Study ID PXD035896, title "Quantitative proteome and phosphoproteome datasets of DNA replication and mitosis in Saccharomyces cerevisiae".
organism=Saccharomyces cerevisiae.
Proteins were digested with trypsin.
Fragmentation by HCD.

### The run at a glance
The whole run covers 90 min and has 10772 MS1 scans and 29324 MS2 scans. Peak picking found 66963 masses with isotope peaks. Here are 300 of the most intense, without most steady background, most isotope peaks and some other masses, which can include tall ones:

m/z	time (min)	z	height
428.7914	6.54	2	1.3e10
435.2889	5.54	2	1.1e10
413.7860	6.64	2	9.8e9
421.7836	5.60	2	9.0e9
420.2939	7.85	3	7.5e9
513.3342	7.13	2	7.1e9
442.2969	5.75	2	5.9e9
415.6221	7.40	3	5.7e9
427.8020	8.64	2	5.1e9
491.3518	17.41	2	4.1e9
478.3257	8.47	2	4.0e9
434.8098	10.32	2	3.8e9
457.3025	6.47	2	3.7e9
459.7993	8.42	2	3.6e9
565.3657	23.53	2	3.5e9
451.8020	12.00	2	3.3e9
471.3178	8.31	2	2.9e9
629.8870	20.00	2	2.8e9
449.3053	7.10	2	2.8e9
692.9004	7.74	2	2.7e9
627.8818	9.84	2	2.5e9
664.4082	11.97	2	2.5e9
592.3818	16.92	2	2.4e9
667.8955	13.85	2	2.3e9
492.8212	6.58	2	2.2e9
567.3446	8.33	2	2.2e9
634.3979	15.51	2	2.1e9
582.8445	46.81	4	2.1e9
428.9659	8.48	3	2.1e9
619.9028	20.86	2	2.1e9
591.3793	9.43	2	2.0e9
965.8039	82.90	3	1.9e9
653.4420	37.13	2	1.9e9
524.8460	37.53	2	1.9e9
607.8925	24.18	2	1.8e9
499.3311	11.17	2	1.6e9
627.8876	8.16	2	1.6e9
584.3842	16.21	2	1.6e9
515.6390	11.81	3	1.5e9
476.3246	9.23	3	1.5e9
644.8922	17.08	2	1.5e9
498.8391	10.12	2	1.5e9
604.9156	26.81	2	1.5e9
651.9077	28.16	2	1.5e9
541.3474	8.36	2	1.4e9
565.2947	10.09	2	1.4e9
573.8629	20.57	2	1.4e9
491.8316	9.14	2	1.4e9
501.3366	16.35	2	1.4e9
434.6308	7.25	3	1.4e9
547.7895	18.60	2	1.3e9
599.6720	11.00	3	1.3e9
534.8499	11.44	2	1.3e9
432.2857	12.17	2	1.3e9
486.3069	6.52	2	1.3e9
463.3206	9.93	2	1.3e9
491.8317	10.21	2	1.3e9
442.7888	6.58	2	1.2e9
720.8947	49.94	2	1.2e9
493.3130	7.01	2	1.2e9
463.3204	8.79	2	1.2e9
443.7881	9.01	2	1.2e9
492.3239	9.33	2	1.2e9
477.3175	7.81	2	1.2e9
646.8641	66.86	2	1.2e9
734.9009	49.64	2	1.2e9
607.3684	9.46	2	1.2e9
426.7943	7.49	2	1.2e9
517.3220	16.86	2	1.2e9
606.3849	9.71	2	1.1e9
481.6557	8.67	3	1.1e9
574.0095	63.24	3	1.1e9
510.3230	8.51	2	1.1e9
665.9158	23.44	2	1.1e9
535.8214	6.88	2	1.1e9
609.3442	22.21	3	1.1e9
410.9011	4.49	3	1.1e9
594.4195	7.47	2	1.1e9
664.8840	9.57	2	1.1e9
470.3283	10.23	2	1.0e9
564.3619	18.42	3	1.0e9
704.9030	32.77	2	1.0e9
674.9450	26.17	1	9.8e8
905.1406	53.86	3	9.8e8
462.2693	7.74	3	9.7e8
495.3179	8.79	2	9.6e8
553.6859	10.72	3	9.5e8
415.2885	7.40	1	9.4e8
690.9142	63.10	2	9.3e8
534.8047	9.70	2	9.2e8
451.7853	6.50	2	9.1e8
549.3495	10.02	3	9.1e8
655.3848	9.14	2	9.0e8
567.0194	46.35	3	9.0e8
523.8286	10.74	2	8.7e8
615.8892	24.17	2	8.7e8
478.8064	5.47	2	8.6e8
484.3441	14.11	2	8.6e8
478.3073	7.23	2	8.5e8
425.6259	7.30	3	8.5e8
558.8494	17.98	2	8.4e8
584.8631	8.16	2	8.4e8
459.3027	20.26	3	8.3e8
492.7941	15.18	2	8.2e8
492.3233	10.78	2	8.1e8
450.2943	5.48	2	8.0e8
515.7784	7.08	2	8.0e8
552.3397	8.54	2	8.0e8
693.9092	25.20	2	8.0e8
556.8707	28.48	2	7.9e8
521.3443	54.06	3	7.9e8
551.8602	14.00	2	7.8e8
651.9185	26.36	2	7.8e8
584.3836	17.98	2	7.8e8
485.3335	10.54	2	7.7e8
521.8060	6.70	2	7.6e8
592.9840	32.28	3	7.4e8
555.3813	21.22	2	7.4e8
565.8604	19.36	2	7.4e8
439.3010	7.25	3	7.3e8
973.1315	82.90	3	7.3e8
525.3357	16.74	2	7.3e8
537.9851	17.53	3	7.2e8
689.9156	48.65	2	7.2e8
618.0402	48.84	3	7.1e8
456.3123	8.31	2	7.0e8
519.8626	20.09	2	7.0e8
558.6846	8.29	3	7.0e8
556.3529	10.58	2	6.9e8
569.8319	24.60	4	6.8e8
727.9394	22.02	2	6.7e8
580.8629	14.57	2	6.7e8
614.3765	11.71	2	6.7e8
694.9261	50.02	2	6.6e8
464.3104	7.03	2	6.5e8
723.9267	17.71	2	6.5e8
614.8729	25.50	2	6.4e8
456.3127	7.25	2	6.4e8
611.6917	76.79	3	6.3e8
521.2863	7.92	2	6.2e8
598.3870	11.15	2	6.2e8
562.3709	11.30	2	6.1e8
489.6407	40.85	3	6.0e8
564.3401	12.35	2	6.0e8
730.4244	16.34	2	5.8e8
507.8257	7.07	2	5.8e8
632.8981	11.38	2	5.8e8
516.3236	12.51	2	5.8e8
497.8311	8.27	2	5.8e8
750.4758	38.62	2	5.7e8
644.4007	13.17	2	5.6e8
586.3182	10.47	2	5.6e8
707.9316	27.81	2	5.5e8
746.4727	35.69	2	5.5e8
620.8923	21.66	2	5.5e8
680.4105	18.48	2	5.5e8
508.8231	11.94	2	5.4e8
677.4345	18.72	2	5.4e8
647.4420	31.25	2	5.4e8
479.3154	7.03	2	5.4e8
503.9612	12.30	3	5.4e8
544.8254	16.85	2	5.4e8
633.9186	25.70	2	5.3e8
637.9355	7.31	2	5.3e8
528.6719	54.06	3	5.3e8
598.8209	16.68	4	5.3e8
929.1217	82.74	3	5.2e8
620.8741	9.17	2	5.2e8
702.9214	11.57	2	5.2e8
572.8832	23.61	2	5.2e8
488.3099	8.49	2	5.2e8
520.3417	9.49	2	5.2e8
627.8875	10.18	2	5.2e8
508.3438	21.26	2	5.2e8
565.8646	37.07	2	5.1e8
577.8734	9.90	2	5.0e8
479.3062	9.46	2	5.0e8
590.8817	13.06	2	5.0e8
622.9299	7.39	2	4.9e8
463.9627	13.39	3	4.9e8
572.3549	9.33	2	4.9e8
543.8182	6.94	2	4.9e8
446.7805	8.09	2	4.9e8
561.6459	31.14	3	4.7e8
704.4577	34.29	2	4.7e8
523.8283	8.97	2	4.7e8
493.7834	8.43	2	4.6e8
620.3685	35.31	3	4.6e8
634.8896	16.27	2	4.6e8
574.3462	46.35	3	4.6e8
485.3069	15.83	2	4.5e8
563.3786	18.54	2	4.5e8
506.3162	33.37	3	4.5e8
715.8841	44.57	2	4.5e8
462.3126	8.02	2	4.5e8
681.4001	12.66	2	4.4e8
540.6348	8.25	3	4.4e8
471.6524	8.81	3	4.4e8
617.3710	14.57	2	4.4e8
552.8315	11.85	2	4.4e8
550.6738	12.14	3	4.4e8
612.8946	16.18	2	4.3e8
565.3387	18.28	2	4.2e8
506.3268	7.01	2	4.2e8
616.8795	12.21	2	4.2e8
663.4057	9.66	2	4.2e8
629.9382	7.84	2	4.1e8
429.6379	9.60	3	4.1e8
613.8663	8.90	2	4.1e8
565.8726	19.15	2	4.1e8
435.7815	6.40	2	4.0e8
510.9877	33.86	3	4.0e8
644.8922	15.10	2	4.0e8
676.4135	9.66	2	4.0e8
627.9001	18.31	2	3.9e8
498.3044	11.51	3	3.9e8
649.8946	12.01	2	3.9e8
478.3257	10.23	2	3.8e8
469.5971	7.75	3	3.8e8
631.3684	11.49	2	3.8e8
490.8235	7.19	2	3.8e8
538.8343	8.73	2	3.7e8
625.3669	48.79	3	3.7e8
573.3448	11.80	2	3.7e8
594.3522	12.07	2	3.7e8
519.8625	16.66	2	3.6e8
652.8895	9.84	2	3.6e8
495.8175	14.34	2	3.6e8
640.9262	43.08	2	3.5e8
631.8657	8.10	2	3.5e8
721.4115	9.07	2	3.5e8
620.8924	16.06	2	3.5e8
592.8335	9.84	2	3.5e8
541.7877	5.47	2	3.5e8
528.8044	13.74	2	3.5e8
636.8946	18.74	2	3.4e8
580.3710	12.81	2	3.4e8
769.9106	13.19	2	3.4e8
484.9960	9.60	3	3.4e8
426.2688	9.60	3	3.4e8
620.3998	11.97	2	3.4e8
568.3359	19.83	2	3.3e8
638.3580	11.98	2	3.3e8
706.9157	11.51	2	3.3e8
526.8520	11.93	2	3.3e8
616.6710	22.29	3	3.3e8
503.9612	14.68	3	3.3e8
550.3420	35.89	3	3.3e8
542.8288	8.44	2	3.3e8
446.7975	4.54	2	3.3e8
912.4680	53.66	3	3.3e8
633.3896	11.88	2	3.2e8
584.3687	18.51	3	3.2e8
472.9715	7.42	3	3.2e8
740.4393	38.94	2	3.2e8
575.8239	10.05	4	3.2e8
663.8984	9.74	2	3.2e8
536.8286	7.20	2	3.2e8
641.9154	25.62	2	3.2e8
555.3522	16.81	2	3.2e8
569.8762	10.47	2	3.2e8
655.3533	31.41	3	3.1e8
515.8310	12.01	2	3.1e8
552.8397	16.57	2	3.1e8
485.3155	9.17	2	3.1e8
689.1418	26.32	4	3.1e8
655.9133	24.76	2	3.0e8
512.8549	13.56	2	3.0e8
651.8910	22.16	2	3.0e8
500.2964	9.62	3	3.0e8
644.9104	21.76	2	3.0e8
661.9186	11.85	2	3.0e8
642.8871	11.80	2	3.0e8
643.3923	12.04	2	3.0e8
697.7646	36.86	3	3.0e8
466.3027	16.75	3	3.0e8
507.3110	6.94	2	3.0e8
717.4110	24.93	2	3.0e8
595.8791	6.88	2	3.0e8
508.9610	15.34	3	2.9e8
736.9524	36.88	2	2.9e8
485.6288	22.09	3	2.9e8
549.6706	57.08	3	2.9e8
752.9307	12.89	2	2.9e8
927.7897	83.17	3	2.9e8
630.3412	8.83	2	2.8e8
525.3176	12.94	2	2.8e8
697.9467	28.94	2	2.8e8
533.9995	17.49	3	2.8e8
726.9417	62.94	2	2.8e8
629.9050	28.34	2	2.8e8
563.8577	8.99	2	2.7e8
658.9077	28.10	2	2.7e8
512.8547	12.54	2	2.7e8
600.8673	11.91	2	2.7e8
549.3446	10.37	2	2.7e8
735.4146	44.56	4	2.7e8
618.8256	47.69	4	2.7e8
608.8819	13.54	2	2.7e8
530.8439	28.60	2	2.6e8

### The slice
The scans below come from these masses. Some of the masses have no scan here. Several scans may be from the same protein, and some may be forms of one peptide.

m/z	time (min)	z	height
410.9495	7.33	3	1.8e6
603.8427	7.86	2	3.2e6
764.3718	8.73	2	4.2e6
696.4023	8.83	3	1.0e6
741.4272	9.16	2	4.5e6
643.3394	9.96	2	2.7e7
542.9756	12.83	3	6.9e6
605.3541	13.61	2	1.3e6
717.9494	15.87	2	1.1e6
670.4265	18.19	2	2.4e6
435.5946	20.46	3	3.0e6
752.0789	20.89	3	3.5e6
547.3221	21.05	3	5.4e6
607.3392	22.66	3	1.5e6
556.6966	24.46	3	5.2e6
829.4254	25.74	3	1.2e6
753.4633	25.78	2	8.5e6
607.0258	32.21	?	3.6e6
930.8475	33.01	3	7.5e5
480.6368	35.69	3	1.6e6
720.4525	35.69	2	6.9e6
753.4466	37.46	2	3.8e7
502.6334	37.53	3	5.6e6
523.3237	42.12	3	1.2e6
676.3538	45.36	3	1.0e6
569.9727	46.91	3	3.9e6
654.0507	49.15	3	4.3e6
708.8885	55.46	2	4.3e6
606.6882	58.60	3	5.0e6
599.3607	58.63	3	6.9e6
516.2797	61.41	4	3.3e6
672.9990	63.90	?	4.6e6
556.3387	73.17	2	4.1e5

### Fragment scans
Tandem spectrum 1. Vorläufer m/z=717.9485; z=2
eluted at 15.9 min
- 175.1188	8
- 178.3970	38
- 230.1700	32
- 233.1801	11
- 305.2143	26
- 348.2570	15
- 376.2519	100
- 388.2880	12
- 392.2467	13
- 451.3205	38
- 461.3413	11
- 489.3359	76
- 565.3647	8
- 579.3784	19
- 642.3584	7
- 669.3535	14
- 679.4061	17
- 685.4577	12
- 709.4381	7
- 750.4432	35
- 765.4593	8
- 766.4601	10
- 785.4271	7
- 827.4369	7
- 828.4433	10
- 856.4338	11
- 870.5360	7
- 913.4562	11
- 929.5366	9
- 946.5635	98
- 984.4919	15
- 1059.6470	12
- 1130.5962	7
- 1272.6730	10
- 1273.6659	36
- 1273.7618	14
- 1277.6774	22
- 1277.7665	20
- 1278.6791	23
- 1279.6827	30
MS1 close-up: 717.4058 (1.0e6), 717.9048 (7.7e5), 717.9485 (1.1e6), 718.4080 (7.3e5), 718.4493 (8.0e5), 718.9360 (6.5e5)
Sequence: [TMTpro]-AIPVANNK[TMTpro] (99%)
Ions assigned: 376.2519: b1; 946.5635: y6; 489.3359: b2; 451.3205: y1; 750.4432: y4; 305.2143: cleaved tag; 679.4061: y3; 348.2570: a1; 685.4577: b4; 1059.6470: y7; 461.3413: a2; 929.5366: y6-NH3; 565.3647: y2; 709.4381: prec-NH3^2+; 870.5360: b6

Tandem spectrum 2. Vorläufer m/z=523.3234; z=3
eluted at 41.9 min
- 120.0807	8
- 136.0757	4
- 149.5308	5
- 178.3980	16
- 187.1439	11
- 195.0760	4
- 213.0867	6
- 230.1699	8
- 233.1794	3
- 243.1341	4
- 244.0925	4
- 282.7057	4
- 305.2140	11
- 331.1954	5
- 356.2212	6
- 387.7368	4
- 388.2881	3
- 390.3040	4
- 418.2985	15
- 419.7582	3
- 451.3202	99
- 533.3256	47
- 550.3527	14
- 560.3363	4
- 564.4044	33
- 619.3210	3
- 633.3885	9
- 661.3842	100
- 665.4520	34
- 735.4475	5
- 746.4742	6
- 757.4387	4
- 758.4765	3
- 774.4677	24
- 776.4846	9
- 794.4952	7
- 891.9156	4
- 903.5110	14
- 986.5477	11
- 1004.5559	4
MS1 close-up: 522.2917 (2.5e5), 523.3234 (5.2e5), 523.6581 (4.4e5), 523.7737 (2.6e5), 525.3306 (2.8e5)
Sequence: [TMTpro]-LDQLETLK[TMTpro] (99%)
Ions assigned: 661.3842: b3; 451.3202: y1; 533.3256: b2; 665.4520: y3; 564.4044: y2; 774.4677: b4; 418.2985: b1; 903.5110: b5; 986.5477: b6-H2O; 305.2140: cleaved tag; 776.4846: y4-H2O; 633.3885: a3; 794.4952: y4; 746.4742: a4; 390.3040: a1; 1004.5559: b6; 282.7057: y2^2+; 243.1341: int LE; 244.0925: int DQ; 757.4387: b4-NH3

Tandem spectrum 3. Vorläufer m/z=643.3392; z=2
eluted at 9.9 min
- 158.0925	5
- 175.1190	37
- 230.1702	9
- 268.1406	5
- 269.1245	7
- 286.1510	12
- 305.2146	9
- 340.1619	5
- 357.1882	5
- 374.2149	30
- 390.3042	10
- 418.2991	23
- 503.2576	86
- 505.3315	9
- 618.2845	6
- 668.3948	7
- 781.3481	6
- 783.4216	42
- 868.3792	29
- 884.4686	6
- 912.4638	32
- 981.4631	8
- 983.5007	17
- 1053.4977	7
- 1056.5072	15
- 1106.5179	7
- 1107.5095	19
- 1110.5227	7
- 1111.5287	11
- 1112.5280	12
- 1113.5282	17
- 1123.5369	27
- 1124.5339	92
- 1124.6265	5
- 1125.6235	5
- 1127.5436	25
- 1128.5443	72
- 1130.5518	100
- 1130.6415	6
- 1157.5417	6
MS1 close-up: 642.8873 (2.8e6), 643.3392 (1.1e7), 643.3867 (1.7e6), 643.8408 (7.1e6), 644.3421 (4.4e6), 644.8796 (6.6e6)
Sequence: [TMTpro]-ISYDEAQR (99%)
Ions assigned: 503.2576: y4; 783.4216: b4; 175.1190: y1; 912.4638: b5; 374.2149: y3; 868.3792: y7; 418.2991: b1; 983.5007: b6; 286.1510: y2-NH3; 390.3042: a1; 505.3315: b2; 305.2146: cleaved tag; 668.3948: b3; 781.3481: y6; 618.2845: y5; 884.4686: a5; 158.0925: y1-NH3; 357.1882: y3-NH3

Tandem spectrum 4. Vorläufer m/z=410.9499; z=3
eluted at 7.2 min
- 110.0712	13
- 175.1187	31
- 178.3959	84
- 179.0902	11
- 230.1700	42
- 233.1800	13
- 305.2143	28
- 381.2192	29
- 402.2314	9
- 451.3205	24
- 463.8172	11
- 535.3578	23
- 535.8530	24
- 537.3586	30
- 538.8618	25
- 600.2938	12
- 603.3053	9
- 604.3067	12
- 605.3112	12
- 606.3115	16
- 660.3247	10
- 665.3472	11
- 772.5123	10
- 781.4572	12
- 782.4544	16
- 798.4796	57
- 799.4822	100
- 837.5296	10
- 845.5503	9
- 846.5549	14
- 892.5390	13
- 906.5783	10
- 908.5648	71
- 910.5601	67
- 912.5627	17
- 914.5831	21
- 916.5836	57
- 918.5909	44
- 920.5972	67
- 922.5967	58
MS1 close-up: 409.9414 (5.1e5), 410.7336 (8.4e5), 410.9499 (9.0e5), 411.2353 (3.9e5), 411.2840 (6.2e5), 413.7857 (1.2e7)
Sequence: no peptide assigned

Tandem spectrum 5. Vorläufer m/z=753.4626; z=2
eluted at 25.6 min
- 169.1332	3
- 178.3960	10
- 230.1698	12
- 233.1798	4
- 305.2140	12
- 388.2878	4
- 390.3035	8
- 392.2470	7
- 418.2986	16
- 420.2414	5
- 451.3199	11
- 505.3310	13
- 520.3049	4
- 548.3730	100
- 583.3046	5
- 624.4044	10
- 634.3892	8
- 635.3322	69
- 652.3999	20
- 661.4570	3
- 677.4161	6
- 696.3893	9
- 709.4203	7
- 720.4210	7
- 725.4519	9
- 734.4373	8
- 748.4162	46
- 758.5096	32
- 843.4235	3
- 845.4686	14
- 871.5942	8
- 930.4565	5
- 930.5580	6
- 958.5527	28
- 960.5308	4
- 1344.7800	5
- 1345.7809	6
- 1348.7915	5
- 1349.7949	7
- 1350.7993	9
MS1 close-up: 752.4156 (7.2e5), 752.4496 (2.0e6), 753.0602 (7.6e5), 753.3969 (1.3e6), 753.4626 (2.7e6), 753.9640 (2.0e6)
Sequence: [TMTpro]-SQDIPIPK[TMTpro] (99%)
Ions assigned: 548.3730: y2; 635.3322: b3; 748.4162: b4; 758.5096: y4; 958.5527: b6; 845.4686: b5; 305.2140: cleaved tag; 451.3199: y1; 871.5942: y5; 392.2470: b1; 720.4210: a4; 930.5580: a6; 520.3049: b2; 661.4570: y3

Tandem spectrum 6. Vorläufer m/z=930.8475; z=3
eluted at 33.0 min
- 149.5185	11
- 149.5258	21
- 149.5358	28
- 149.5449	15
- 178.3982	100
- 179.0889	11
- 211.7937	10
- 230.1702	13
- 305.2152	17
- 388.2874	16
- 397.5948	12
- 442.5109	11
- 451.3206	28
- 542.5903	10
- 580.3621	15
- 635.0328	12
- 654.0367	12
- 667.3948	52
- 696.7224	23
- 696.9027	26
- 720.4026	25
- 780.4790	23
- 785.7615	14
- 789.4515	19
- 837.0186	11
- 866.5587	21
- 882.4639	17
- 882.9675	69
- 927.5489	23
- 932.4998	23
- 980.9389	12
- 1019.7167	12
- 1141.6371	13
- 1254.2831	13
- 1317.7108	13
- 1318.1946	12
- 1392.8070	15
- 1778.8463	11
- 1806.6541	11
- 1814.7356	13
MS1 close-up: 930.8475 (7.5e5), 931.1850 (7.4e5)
Sequence: [TMTpro]-EK[TMTpro]PLNSDQEDVFISEK[TMTpro] (99%)
Ions assigned: 882.9675: b10^2+; 667.3948: y3; 451.3206: y1; 696.9027: b7^2+; 780.4790: y4; 932.4998: b11^2+; 927.5489: y5; 866.5587: b2; 305.2152: cleaved tag; 1392.8070: b7; 580.3621: y2; 1141.6371: y7

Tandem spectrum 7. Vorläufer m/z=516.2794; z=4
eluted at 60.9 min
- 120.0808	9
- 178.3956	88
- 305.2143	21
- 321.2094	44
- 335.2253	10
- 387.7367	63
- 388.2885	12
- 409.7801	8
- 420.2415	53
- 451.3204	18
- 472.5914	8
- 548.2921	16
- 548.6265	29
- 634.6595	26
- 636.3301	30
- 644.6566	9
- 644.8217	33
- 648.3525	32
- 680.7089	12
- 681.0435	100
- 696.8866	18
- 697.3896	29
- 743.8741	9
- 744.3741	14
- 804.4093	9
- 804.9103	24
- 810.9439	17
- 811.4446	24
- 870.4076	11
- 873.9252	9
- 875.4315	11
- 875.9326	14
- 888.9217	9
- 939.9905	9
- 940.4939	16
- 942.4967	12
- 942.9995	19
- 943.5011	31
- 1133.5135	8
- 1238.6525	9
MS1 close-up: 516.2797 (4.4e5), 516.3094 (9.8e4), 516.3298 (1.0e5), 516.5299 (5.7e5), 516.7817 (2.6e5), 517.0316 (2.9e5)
Sequence: not identified

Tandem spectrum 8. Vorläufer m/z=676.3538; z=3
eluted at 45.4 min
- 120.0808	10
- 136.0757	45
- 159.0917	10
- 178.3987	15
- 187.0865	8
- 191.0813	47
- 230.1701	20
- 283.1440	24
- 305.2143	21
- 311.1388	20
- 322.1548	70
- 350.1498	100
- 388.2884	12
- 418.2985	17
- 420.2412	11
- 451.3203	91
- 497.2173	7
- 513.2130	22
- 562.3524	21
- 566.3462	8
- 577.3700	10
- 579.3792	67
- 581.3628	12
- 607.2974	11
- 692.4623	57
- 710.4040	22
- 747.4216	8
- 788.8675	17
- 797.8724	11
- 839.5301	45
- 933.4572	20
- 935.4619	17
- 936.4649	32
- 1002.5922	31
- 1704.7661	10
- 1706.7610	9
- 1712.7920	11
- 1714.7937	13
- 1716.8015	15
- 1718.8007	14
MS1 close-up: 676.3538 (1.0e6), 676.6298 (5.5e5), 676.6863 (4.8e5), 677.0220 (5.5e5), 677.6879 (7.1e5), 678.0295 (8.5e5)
Sequence: no confident match

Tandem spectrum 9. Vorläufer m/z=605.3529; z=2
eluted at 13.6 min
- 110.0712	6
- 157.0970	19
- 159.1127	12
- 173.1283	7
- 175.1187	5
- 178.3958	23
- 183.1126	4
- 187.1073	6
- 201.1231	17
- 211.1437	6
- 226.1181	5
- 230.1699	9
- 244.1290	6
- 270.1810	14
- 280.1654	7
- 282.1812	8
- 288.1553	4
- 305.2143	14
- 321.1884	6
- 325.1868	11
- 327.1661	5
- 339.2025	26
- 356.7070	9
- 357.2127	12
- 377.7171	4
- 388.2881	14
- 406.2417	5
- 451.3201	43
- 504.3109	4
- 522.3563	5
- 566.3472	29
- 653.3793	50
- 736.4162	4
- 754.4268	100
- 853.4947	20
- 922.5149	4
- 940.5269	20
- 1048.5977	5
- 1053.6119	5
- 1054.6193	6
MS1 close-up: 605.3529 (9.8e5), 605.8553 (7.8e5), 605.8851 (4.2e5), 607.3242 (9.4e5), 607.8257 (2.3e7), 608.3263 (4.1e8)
Sequence: GVLSVTSDK[TMTpro] (99%)
Ions assigned: 754.4268: y4; 653.3793: y3; 451.3201: y1; 566.3472: y2; 339.2025: b4-H2O; 940.5269: y6; 853.4947: y5; 157.0970: b2; 201.1231: int LS; 305.2143: cleaved tag; 270.1810: b3; 357.2127: b4; 159.1127: int SV-CO; 173.1283: int LS-CO; 187.1073: int SV; 1054.6193: y7 iso1; 1053.6119: y7; 736.4162: y4-H2O; 377.7171: y4^2+; 922.5149: y6-H2O; 183.1126: int LS-H2O; 288.1553: int SVT

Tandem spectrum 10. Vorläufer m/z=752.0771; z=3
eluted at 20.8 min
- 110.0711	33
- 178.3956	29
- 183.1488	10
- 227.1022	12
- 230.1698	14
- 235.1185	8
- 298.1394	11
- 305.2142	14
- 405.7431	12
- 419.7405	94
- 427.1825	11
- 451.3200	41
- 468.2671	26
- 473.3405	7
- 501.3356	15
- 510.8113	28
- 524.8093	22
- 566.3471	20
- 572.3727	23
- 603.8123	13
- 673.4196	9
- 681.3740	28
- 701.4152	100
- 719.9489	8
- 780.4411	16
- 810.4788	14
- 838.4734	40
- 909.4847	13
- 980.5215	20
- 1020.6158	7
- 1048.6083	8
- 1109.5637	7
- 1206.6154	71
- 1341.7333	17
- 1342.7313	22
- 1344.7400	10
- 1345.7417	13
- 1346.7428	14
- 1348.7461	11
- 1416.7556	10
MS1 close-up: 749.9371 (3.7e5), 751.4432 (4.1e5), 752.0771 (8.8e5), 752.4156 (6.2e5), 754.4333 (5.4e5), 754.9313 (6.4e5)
Sequence: [TMTpro]-PVAEHPLPEAEVDDK[TMTpro] (99%)
Ions assigned: 701.4152: b4; 419.7405: b5^2+; 1206.6154: y8; 451.3200: y1; 838.4734: b5; 110.0711: Imm-H; 681.3740: y3; 468.2671: b6^2+; 572.3727: b3; 524.8093: b7^2+; 566.3471: y2; 980.5215: y6; 780.4411: y4; 501.3356: b2; 810.4788: a5; 305.2142: cleaved tag; 1346.7428: b10 iso1; 909.4847: y5; 1345.7417: b10; 603.8123: y8^2+; 227.1022: int PE; 298.1394: int PEA; 427.1825: int PEAE; 1416.7556: y10; 673.4196: a4; 235.1185: int HP; 1048.6083: b7; 1020.6158: a7; 473.3405: a2; 1109.5637: y7

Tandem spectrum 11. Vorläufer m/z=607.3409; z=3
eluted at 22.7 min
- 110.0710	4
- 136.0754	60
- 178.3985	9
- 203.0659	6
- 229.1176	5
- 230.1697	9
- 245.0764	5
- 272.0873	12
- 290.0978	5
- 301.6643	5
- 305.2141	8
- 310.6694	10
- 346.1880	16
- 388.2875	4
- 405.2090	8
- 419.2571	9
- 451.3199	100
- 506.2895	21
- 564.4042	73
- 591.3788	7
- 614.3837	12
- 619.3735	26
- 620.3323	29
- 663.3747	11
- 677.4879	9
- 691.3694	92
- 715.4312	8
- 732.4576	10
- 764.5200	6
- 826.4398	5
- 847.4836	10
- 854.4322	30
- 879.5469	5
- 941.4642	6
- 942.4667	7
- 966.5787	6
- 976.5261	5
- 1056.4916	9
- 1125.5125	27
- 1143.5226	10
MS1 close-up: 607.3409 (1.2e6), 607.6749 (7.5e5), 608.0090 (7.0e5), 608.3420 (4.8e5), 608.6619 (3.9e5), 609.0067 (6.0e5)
Sequence: [TMTpro]-NSNAYSDSLLK[TMTpro] (99%)
Ions assigned: 451.3199: y1; 691.3694: b4; 564.4042: y2; 136.0754: Imm-Y; 854.4322: b5; 620.3323: b3; 1125.5125: b8-H2O; 506.2895: b2; 272.0873: int SDS-H2O; 663.3747: a4; 1143.5226: b8; 1056.4916: b7; 419.2571: b1; 677.4879: y3; 305.2141: cleaved tag; 942.4667: b6 iso1; 764.5200: y4; 203.0659: int SD; 941.4642: b6; 966.5787: y6; 290.0978: int SDS; 826.4398: a5; 879.5469: y5

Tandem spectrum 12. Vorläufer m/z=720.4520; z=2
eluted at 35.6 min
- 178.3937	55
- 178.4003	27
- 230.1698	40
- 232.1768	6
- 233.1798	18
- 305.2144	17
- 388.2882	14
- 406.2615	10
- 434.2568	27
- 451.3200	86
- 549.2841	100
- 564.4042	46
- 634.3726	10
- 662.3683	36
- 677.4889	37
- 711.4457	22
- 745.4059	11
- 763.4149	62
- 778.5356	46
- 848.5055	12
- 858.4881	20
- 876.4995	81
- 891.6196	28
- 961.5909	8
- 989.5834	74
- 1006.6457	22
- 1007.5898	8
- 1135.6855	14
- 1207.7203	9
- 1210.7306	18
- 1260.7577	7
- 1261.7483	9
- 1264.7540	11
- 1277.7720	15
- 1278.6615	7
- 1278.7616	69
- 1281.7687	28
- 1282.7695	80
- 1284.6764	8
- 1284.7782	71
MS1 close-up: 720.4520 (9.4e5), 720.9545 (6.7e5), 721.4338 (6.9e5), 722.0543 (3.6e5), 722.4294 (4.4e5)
Sequence: [TMTpro]-EDITLLK[TMTpro] (99%)
Ions assigned: 549.2841: b2; 451.3200: y1; 876.4995: b5; 989.5834: b6; 763.4149: b4; 564.4042: y2; 778.5356: y4; 677.4889: y3; 662.3683: b3; 891.6196: y5; 434.2568: b1; 1006.6457: y6; 711.4457: prec-H2O^2+; 858.4881: b5-H2O; 305.2144: cleaved tag; 848.5055: a5; 745.4059: b4-H2O; 634.3726: a3; 406.2615: a1; 961.5909: a6

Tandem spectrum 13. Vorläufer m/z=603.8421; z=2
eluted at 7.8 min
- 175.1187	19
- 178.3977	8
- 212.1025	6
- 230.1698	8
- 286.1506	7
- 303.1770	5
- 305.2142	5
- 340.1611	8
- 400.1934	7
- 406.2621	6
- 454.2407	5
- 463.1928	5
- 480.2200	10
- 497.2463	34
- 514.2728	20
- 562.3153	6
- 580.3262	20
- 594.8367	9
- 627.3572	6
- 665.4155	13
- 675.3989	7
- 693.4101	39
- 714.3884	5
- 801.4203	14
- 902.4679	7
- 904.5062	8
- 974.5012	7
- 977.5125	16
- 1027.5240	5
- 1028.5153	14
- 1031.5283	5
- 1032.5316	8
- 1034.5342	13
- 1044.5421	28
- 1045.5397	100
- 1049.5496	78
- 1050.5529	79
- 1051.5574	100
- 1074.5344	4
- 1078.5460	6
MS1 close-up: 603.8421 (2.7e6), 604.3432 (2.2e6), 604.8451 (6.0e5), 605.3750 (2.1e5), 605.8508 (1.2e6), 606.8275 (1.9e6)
Sequence: [TMTpro]-TSSLPNQR (99%)
Ions assigned: 693.4101: b4; 497.2463: y4-NH3; 514.2728: y4; 580.3262: b3; 175.1187: y1; 801.4203: y7; 665.4155: a4; 594.8367: prec-H2O^2+; 340.1611: int PNQ; 904.5062: b6; 400.1934: y3-NH3; 286.1506: y2-NH3; 675.3989: b4-H2O; 562.3153: b3-H2O; 627.3572: y5; 406.2621: b1; 303.1770: y2; 714.3884: y6; 305.2142: cleaved tag

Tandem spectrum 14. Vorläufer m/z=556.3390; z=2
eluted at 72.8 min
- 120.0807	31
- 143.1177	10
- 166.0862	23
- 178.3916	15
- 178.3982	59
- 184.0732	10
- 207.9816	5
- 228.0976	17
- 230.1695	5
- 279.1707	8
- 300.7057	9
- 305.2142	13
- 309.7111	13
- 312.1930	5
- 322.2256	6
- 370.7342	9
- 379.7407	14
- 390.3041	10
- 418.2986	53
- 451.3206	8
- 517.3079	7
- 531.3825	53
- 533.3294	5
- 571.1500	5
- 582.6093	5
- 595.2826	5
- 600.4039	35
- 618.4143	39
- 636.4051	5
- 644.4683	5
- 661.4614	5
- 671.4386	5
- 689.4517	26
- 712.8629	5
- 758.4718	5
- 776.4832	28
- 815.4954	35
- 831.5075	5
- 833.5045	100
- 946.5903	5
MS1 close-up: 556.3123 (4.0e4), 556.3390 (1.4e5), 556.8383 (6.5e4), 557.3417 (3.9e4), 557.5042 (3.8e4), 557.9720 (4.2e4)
Sequence: [TMTpro]-LLSASGLF (99%)
Ions assigned: 833.5045: b6; 531.3825: b2; 418.2986: b1; 618.4143: b3; 600.4039: b3-H2O; 815.4954: b6-H2O; 120.0807: Imm-F; 776.4832: b5; 689.4517: b4; 166.0862: y1; 305.2142: cleaved tag; 390.3041: a1; 279.1707: y2; 946.5903: b7; 758.4718: b5-H2O; 671.4386: b4-H2O; 661.4614: a4

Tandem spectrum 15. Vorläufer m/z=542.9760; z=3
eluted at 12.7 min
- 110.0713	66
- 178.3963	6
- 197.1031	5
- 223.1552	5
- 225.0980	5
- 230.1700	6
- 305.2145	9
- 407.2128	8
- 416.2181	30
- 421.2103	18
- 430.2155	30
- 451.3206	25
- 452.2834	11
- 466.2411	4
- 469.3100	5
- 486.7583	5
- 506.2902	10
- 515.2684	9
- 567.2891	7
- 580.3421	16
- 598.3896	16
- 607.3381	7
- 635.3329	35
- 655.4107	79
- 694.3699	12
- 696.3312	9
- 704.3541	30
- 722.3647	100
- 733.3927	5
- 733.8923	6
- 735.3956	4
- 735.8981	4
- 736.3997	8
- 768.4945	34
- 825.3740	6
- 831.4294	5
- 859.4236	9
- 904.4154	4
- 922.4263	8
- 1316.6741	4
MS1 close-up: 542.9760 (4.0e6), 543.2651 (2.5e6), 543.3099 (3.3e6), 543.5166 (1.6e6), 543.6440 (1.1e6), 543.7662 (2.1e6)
Sequence: [TMTpro]-SNESHLGFK[TMTpro] (99%)
Ions assigned: 722.3647: b4; 655.4107: y3; 110.0713: Imm-H; 635.3329: b3; 768.4945: y4; 430.2155: b5^2+; 704.3541: b4-H2O; 451.3206: y1; 421.2103: b5-H2O^2+; 598.3896: y2; 694.3699: a4; 506.2902: b2; 515.2684: b7^2+; 859.4236: b5; 305.2145: cleaved tag; 607.3381: a3; 225.0980: int SH; 831.4294: a5; 197.1031: int SH-CO; 486.7583: b6^2+

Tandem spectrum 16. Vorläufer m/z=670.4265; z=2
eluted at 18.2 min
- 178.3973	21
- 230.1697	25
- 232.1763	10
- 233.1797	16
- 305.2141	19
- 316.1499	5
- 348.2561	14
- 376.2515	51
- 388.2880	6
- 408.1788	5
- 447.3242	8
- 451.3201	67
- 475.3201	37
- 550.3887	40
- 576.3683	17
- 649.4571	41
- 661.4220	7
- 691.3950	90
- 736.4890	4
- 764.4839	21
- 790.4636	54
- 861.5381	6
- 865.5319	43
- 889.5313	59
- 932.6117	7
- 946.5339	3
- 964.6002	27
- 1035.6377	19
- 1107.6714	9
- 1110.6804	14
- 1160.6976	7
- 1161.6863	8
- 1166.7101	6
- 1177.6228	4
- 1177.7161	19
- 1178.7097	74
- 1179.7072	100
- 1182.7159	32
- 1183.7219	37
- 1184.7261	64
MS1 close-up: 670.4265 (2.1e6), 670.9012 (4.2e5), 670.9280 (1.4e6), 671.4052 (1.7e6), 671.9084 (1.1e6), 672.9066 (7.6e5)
Sequence: [TMTpro]-AVTDVVK[TMTpro] (99%)
Ions assigned: 691.3950: b4; 451.3201: y1; 889.5313: b6; 790.4636: b5; 376.2515: b1; 865.5319: y5; 649.4571: y3; 550.3887: y2; 475.3201: b2; 964.6002: y6; 764.4839: y4; 305.2141: cleaved tag; 576.3683: b3; 348.2561: a1; 447.3242: a2; 661.4220: prec-H2O^2+; 861.5381: a6; 316.1499: int VTD

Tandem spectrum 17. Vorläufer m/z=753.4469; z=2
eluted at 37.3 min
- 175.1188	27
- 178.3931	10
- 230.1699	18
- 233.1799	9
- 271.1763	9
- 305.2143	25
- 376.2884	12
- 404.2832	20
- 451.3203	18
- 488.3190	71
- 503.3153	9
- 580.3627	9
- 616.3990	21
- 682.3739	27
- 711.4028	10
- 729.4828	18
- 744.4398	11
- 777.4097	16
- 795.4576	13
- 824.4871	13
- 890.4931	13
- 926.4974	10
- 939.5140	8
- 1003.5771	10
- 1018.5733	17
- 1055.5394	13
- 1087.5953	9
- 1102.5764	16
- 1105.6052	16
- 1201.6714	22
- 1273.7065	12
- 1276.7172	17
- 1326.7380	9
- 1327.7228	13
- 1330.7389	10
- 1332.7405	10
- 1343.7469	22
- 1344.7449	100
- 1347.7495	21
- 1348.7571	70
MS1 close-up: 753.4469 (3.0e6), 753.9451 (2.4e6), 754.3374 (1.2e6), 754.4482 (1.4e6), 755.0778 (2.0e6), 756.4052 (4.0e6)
Sequence: [TMTpro]-PTLISSDSIIR (99%)
Ions assigned: 488.3190: y4; 175.1188: y1; 305.2143: cleaved tag; 616.3990: b3; 729.4828: b4; 1018.5733: b7; 1105.6052: b8; 777.4097: y7; 890.4931: y8; 744.4398: prec-H2O^2+; 1003.5771: y9; 503.3153: b2; 1087.5953: b8-H2O; 271.1763: y2-NH3

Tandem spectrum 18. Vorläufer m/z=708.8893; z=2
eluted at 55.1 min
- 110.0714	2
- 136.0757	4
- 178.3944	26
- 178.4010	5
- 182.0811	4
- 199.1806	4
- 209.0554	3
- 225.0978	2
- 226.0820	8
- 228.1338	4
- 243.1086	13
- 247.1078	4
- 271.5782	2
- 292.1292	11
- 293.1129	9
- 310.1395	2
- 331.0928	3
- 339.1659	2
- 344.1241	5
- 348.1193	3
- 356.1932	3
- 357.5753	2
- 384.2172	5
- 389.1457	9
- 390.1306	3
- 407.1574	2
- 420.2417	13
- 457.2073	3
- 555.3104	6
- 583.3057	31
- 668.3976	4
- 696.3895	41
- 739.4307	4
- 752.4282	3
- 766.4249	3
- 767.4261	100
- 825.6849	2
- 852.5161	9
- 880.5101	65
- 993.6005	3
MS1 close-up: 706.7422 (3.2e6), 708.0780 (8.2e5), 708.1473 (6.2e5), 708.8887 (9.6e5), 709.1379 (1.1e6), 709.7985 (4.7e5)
Sequence: [TMTpro]-DYIALINQY (99%)
Ions assigned: 767.4261: b4; 880.5101: b5; 696.3895: b3; 583.3057: b2; 420.2417: b1; 243.1086: int NQ; 292.1292: y2-H2O; 293.1129: y2-NH3; 852.5161: a5; 555.3104: a2; 182.0811: y1; 228.1338: int IN; 739.4307: a4; 136.0757: Imm-Y; 668.3976: a3; 993.6005: b6; 356.1932: int INQ; 310.1395: y2; 407.1574: y3-NH3

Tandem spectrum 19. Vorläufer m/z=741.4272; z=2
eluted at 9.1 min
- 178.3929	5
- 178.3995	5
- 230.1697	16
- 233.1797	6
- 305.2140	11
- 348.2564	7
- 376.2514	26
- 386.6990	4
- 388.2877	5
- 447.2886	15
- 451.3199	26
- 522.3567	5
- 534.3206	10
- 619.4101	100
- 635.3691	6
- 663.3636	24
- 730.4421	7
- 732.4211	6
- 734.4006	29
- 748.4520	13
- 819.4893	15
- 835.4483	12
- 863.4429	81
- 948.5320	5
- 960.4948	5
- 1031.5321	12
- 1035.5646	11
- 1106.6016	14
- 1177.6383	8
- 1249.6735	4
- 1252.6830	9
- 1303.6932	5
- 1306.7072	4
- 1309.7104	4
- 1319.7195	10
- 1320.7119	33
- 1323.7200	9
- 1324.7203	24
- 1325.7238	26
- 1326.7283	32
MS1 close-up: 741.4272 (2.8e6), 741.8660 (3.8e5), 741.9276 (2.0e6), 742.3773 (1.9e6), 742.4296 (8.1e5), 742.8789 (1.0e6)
Sequence: [TMTpro]-AASEAEPAK[TMTpro] (99%)
Ions assigned: 619.4101: y3; 863.4429: b6; 734.4006: b5; 376.2514: b1; 451.3199: y1; 663.3636: b4; 447.2886: b2; 819.4893: y5; 1106.6016: y8; 748.4520: y4; 835.4483: a6; 1031.5321: b8; 305.2140: cleaved tag; 1035.5646: y7; 534.3206: b3; 348.2564: a1; 730.4421: y4-H2O; 635.3691: a4; 732.4211: prec-H2O^2+; 948.5320: y6; 522.3567: y2; 960.4948: b7

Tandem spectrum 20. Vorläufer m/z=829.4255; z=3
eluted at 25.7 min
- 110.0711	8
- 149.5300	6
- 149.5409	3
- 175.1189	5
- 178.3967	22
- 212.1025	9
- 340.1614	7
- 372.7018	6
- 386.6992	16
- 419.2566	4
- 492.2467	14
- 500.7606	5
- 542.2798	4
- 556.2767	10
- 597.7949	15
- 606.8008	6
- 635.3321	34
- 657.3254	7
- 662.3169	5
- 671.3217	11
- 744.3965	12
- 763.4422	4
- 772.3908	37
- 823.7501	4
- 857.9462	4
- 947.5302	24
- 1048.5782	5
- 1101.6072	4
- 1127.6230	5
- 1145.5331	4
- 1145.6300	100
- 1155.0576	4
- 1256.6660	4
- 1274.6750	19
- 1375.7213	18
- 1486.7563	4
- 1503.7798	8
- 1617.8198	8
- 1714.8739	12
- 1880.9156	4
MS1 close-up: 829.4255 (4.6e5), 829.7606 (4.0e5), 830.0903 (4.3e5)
Sequence: [TMTpro]-NTDHPNQTEPTPSLAQYLR (99%)
Ions assigned: 1145.6300: y10; 772.3908: b4; 635.3321: b3; 947.5302: y8; 1274.6750: y11; 1375.7213: y12; 386.6992: b4^2+; 597.7949: b8-H2O^2+; 492.2467: b6^2+; 1714.8739: y15; 744.3965: a4; 671.3217: b9^2+; 556.2767: b7^2+; 212.1025: int PN; 1617.8198: y14; 110.0711: Imm-H; 1503.7798: y13; 340.1614: int PNQ; 606.8008: b8^2+; 1127.6230: y10-H2O; 1048.5782: y9; 662.3169: b9-H2O^2+; 175.1189: y1; 763.4422: y6; 419.2566: b1; 1486.7563: y13-NH3; 823.7501: prec-NH3^3+; 857.9462: y15^2+; 1256.6660: y11-H2O

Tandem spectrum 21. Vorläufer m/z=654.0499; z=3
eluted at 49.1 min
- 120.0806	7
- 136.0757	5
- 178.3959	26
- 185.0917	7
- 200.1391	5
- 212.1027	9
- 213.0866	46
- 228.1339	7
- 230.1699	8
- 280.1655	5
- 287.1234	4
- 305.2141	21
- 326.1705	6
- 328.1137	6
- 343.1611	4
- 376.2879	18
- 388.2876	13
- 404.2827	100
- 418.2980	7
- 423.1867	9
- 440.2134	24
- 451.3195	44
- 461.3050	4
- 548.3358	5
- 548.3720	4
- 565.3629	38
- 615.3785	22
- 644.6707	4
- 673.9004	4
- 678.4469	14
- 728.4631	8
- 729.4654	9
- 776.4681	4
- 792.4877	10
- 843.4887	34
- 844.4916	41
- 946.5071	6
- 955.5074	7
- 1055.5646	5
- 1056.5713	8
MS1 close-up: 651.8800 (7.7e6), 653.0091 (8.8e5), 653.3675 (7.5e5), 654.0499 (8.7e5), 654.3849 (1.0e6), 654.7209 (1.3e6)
Sequence: [TMTpro]-VPNLDPDLNLNK[TMTpro] (99%)
Ions assigned: 404.2827: b1; 213.0866: int DP; 451.3195: y1; 565.3629: y2; 843.4887: b5; 440.2134: int PNLD; 615.3785: b3; 305.2141: cleaved tag; 376.2879: a1; 678.4469: y3; 792.4877: y4; 212.1027: int PN; 728.4631: b4; 185.0917: int DP-CO; 228.1339: int NL; 326.1705: int LDP; 328.1137: int DPD; 200.1391: int NL-CO; 1055.5646: b7; 548.3358: y2-NH3; 343.1611: int NLD

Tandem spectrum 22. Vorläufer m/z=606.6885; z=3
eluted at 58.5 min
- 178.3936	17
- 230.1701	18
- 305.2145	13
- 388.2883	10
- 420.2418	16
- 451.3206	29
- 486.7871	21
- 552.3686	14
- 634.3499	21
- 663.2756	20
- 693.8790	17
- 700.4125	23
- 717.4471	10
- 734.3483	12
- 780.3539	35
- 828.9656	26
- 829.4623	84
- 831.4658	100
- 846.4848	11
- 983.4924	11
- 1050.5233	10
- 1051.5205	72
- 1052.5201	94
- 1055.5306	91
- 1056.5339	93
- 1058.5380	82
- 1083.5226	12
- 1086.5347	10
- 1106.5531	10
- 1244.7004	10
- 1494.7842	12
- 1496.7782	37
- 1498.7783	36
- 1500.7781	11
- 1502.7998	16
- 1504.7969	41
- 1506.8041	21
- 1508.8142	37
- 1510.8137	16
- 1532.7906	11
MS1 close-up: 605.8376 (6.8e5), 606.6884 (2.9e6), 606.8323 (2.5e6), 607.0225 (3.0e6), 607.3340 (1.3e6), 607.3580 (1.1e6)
Sequence: [TMTpro]-DALIELGLDTK[TMTpro] with a sodium ion in place of a proton (+21.982 Da); the site is not settled (40%)
Ions assigned: 451.3206: y1; 486.7871: y6^2+; 420.2418: b1; 552.3686: y2; 305.2145: cleaved tag; 846.4848: b5; 717.4471: b4

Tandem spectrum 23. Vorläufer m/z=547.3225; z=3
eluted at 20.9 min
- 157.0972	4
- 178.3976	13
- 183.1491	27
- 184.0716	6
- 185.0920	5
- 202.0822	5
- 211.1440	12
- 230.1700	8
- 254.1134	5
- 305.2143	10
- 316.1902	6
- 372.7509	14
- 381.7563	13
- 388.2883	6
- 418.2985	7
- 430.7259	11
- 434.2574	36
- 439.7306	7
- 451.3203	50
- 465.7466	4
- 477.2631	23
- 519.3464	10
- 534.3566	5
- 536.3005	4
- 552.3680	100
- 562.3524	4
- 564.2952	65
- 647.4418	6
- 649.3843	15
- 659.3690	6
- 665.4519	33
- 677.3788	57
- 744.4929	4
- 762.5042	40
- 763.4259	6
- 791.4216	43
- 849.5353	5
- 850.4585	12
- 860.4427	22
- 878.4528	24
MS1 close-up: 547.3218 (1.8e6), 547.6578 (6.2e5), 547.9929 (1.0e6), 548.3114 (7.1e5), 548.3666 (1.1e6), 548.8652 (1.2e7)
Sequence: [TMTpro]-GDSLNSPLTK[TMTpro] (99%)
Ions assigned: 552.3680: y2; 564.2952: b3; 677.3788: b4; 451.3203: y1; 791.4216: b5; 762.5042: y4; 665.4519: y3; 183.1491: int PL-CO; 878.4528: b6; 477.2631: b2; 860.4427: b6-H2O; 649.3843: a4; 372.7509: y4-H2O^2+; 381.7563: y4^2+; 211.1440: int PL; 850.4585: a6; 305.2143: cleaved tag; 659.3690: b4-H2O; 647.4418: y3-H2O; 184.0716: int NS-H2O; 763.4259: a5; 849.5353: y5; 185.0920: int SP; 202.0822: int NS; 534.3566: y2-H2O; 744.4929: y4-H2O; 157.0972: int SP-CO; 536.3005: a3

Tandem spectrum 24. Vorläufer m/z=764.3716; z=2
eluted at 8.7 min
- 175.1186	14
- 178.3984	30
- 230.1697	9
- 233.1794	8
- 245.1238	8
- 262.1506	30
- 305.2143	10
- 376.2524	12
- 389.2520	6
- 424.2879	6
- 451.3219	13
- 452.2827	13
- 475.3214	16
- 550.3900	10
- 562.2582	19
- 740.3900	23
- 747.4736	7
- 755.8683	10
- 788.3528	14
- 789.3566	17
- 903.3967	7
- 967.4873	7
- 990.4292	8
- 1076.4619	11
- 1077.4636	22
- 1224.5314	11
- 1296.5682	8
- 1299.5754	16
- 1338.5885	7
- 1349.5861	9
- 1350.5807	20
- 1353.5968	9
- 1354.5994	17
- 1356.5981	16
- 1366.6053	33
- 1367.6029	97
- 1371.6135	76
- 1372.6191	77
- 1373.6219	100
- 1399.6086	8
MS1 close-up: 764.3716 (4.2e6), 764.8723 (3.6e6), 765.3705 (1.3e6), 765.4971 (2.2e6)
Sequence: [TMTpro]-FSSNPENGESR (99%)
Ions assigned: 262.1506: y2; 740.3900: b4; 562.2582: y5; 175.1186: y1; 788.3528: y7; 452.2827: b1; 1076.4619: y10; 305.2143: cleaved tag; 245.1238: y2-NH3; 424.2879: a1

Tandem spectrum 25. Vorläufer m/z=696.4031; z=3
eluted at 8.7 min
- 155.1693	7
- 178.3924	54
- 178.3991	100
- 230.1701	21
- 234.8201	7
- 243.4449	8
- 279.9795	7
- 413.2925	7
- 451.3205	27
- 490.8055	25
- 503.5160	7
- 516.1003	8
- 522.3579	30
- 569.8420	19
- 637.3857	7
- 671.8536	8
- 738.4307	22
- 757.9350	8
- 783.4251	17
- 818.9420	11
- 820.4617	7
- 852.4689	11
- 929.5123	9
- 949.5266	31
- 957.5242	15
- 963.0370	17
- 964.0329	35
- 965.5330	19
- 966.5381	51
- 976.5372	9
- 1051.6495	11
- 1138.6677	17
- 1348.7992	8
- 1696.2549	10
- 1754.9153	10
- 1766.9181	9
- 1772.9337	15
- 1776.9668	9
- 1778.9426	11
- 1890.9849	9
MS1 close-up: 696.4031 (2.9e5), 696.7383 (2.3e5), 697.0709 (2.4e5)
Sequence: [TMTpro]-K[TMTpro]NEASPNTDAK[TMTpro] (99%)
Ions assigned: 949.5266: y6; 522.3579: y2; 451.3205: y1; 490.8055: b3^2+; 738.4307: y4; 569.8420: b5^2+; 1138.6677: b5; 783.4251: b9^2+; 818.9420: b10^2+; 852.4689: y5; 1051.6495: b4; 637.3857: y3

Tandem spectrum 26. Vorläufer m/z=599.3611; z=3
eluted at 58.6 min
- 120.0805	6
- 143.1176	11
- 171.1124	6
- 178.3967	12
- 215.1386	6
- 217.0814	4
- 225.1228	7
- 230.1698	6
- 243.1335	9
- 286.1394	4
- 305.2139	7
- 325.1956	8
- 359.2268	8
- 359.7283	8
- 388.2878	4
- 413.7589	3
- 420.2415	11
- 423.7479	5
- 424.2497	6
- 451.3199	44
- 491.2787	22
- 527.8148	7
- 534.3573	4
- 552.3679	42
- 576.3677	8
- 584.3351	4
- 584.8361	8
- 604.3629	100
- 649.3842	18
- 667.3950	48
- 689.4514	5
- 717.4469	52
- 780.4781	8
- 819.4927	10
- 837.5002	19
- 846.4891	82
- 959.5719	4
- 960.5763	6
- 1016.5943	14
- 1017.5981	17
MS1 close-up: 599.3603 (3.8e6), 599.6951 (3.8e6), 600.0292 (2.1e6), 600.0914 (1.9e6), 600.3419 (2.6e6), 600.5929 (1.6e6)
Sequence: [TMTpro]-DALIELGLDTK[TMTpro] (99%)
Ions assigned: 604.3629: b3; 846.4891: b5; 717.4469: b4; 667.3950: y3; 451.3199: y1; 552.3679: y2; 491.2787: b2; 837.5002: y5; 649.3842: y3-H2O; 1017.5981: b7 iso1; 1016.5943: b7; 143.1176: int LG-CO; 420.2415: b1; 819.4927: y5-H2O; 243.1335: int IE; 780.4781: y4; 576.3677: a3; 325.1956: y3-H2O^2+; 305.2139: cleaved tag; 225.1228: int IE-H2O; 171.1124: int LG; 215.1386: int IE-CO; 689.4514: a4; 286.1394: int GLD; 959.5719: b6; 534.3573: y2-H2O; 217.0814: int DT

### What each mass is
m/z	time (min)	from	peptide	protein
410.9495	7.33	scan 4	not assigned	-
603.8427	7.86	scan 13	[TMTpro]-TSSLPNQR	SEG1
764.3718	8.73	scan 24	[TMTpro]-FSSNPENGESR	SEG1
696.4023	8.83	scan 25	[TMTpro]-K[TMTpro]NEASPNTDAK[TMTpro]	PFK1
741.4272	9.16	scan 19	[TMTpro]-AASEAEPAK[TMTpro]	SEG1
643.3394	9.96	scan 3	[TMTpro]-ISYDEAQR	SEG1
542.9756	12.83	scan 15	[TMTpro]-SNESHLGFK[TMTpro]	SEG1
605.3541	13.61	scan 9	GVLSVTSDK[TMTpro]	YGP1
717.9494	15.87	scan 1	[TMTpro]-AIPVANNK[TMTpro]	YGP1
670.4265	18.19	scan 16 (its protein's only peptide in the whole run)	[TMTpro]-AVTDVVK[TMTpro]	HSE1 (rests on one peptide)
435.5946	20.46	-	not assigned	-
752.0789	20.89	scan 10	[TMTpro]-PVAEHPLPEAEVDDK[TMTpro]	SEG1
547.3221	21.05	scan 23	[TMTpro]-GDSLNSPLTK[TMTpro]	SEG1
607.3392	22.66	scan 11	[TMTpro]-NSNAYSDSLLK[TMTpro]	IVY1
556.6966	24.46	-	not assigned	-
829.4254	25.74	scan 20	[TMTpro]-NTDHPNQTEPTPSLAQYLR	a variant or close relative of SEG1
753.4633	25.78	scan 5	[TMTpro]-SQDIPIPK[TMTpro]	GAT1
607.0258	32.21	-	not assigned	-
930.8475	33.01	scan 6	[TMTpro]-EK[TMTpro]PLNSDQEDVFISEK[TMTpro]	SEG1
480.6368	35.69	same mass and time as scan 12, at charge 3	[TMTpro]-EDITLLK[TMTpro]	PFK1
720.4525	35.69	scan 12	[TMTpro]-EDITLLK[TMTpro]	PFK1
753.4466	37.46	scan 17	[TMTpro]-PTLISSDSIIR	YGP1
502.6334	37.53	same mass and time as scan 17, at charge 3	[TMTpro]-PTLISSDSIIR	YGP1
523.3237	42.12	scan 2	[TMTpro]-LDQLETLK[TMTpro]	IVY1
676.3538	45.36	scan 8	not assigned	-
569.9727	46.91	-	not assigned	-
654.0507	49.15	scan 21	[TMTpro]-VPNLDPDLNLNK[TMTpro]	GAT1
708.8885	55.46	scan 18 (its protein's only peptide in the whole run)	[TMTpro]-DYIALINQY	ADI1 (rests on one peptide)
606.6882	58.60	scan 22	[TMTpro]-DALIELGLDTK[TMTpro], carrying a sodium ion in place of a proton (+21.982 Da) at an undetermined site (only a guess)	PFK1, if the peptide is right
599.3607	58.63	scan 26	[TMTpro]-DALIELGLDTK[TMTpro]	PFK1
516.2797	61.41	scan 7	not assigned	-
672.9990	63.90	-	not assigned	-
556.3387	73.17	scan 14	[TMTpro]-LLSASGLF	IVY1

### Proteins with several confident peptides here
- Scans 1, 9 and 17: 3 peptides of Protein YGP1 (YGP1, P38616). These scans cover residues 164-171, 177-185 and 224-234 of its 354 residues.
- Scans 2, 11 and 14: 3 peptides of Protein IVY1 (IVY1, Q04934). These scans cover residues 118-128, 157-164 and 247-254 of its 453 residues.
- Scans 3, 6, 10, 13, 15, 19, 20, 23 and 24: 9 peptides of Eisosome protein SEG1 (SEG1, Q04279) or of its close relatives.
- Scans 5 and 21: 2 peptides of Transcriptional regulatory protein GAT1 (GAT1, P43574). These scans cover residues 45-56 and 408-415 of its 510 residues.
- Scans 12, 25 and 26: 3 peptides of ATP-dependent 6-phosphofructokinase subunit alpha (PFK1, P16861). These scans cover residues 472-482, 801-807 and 891-901 of its 987 residues. Scan 22 may belong here too.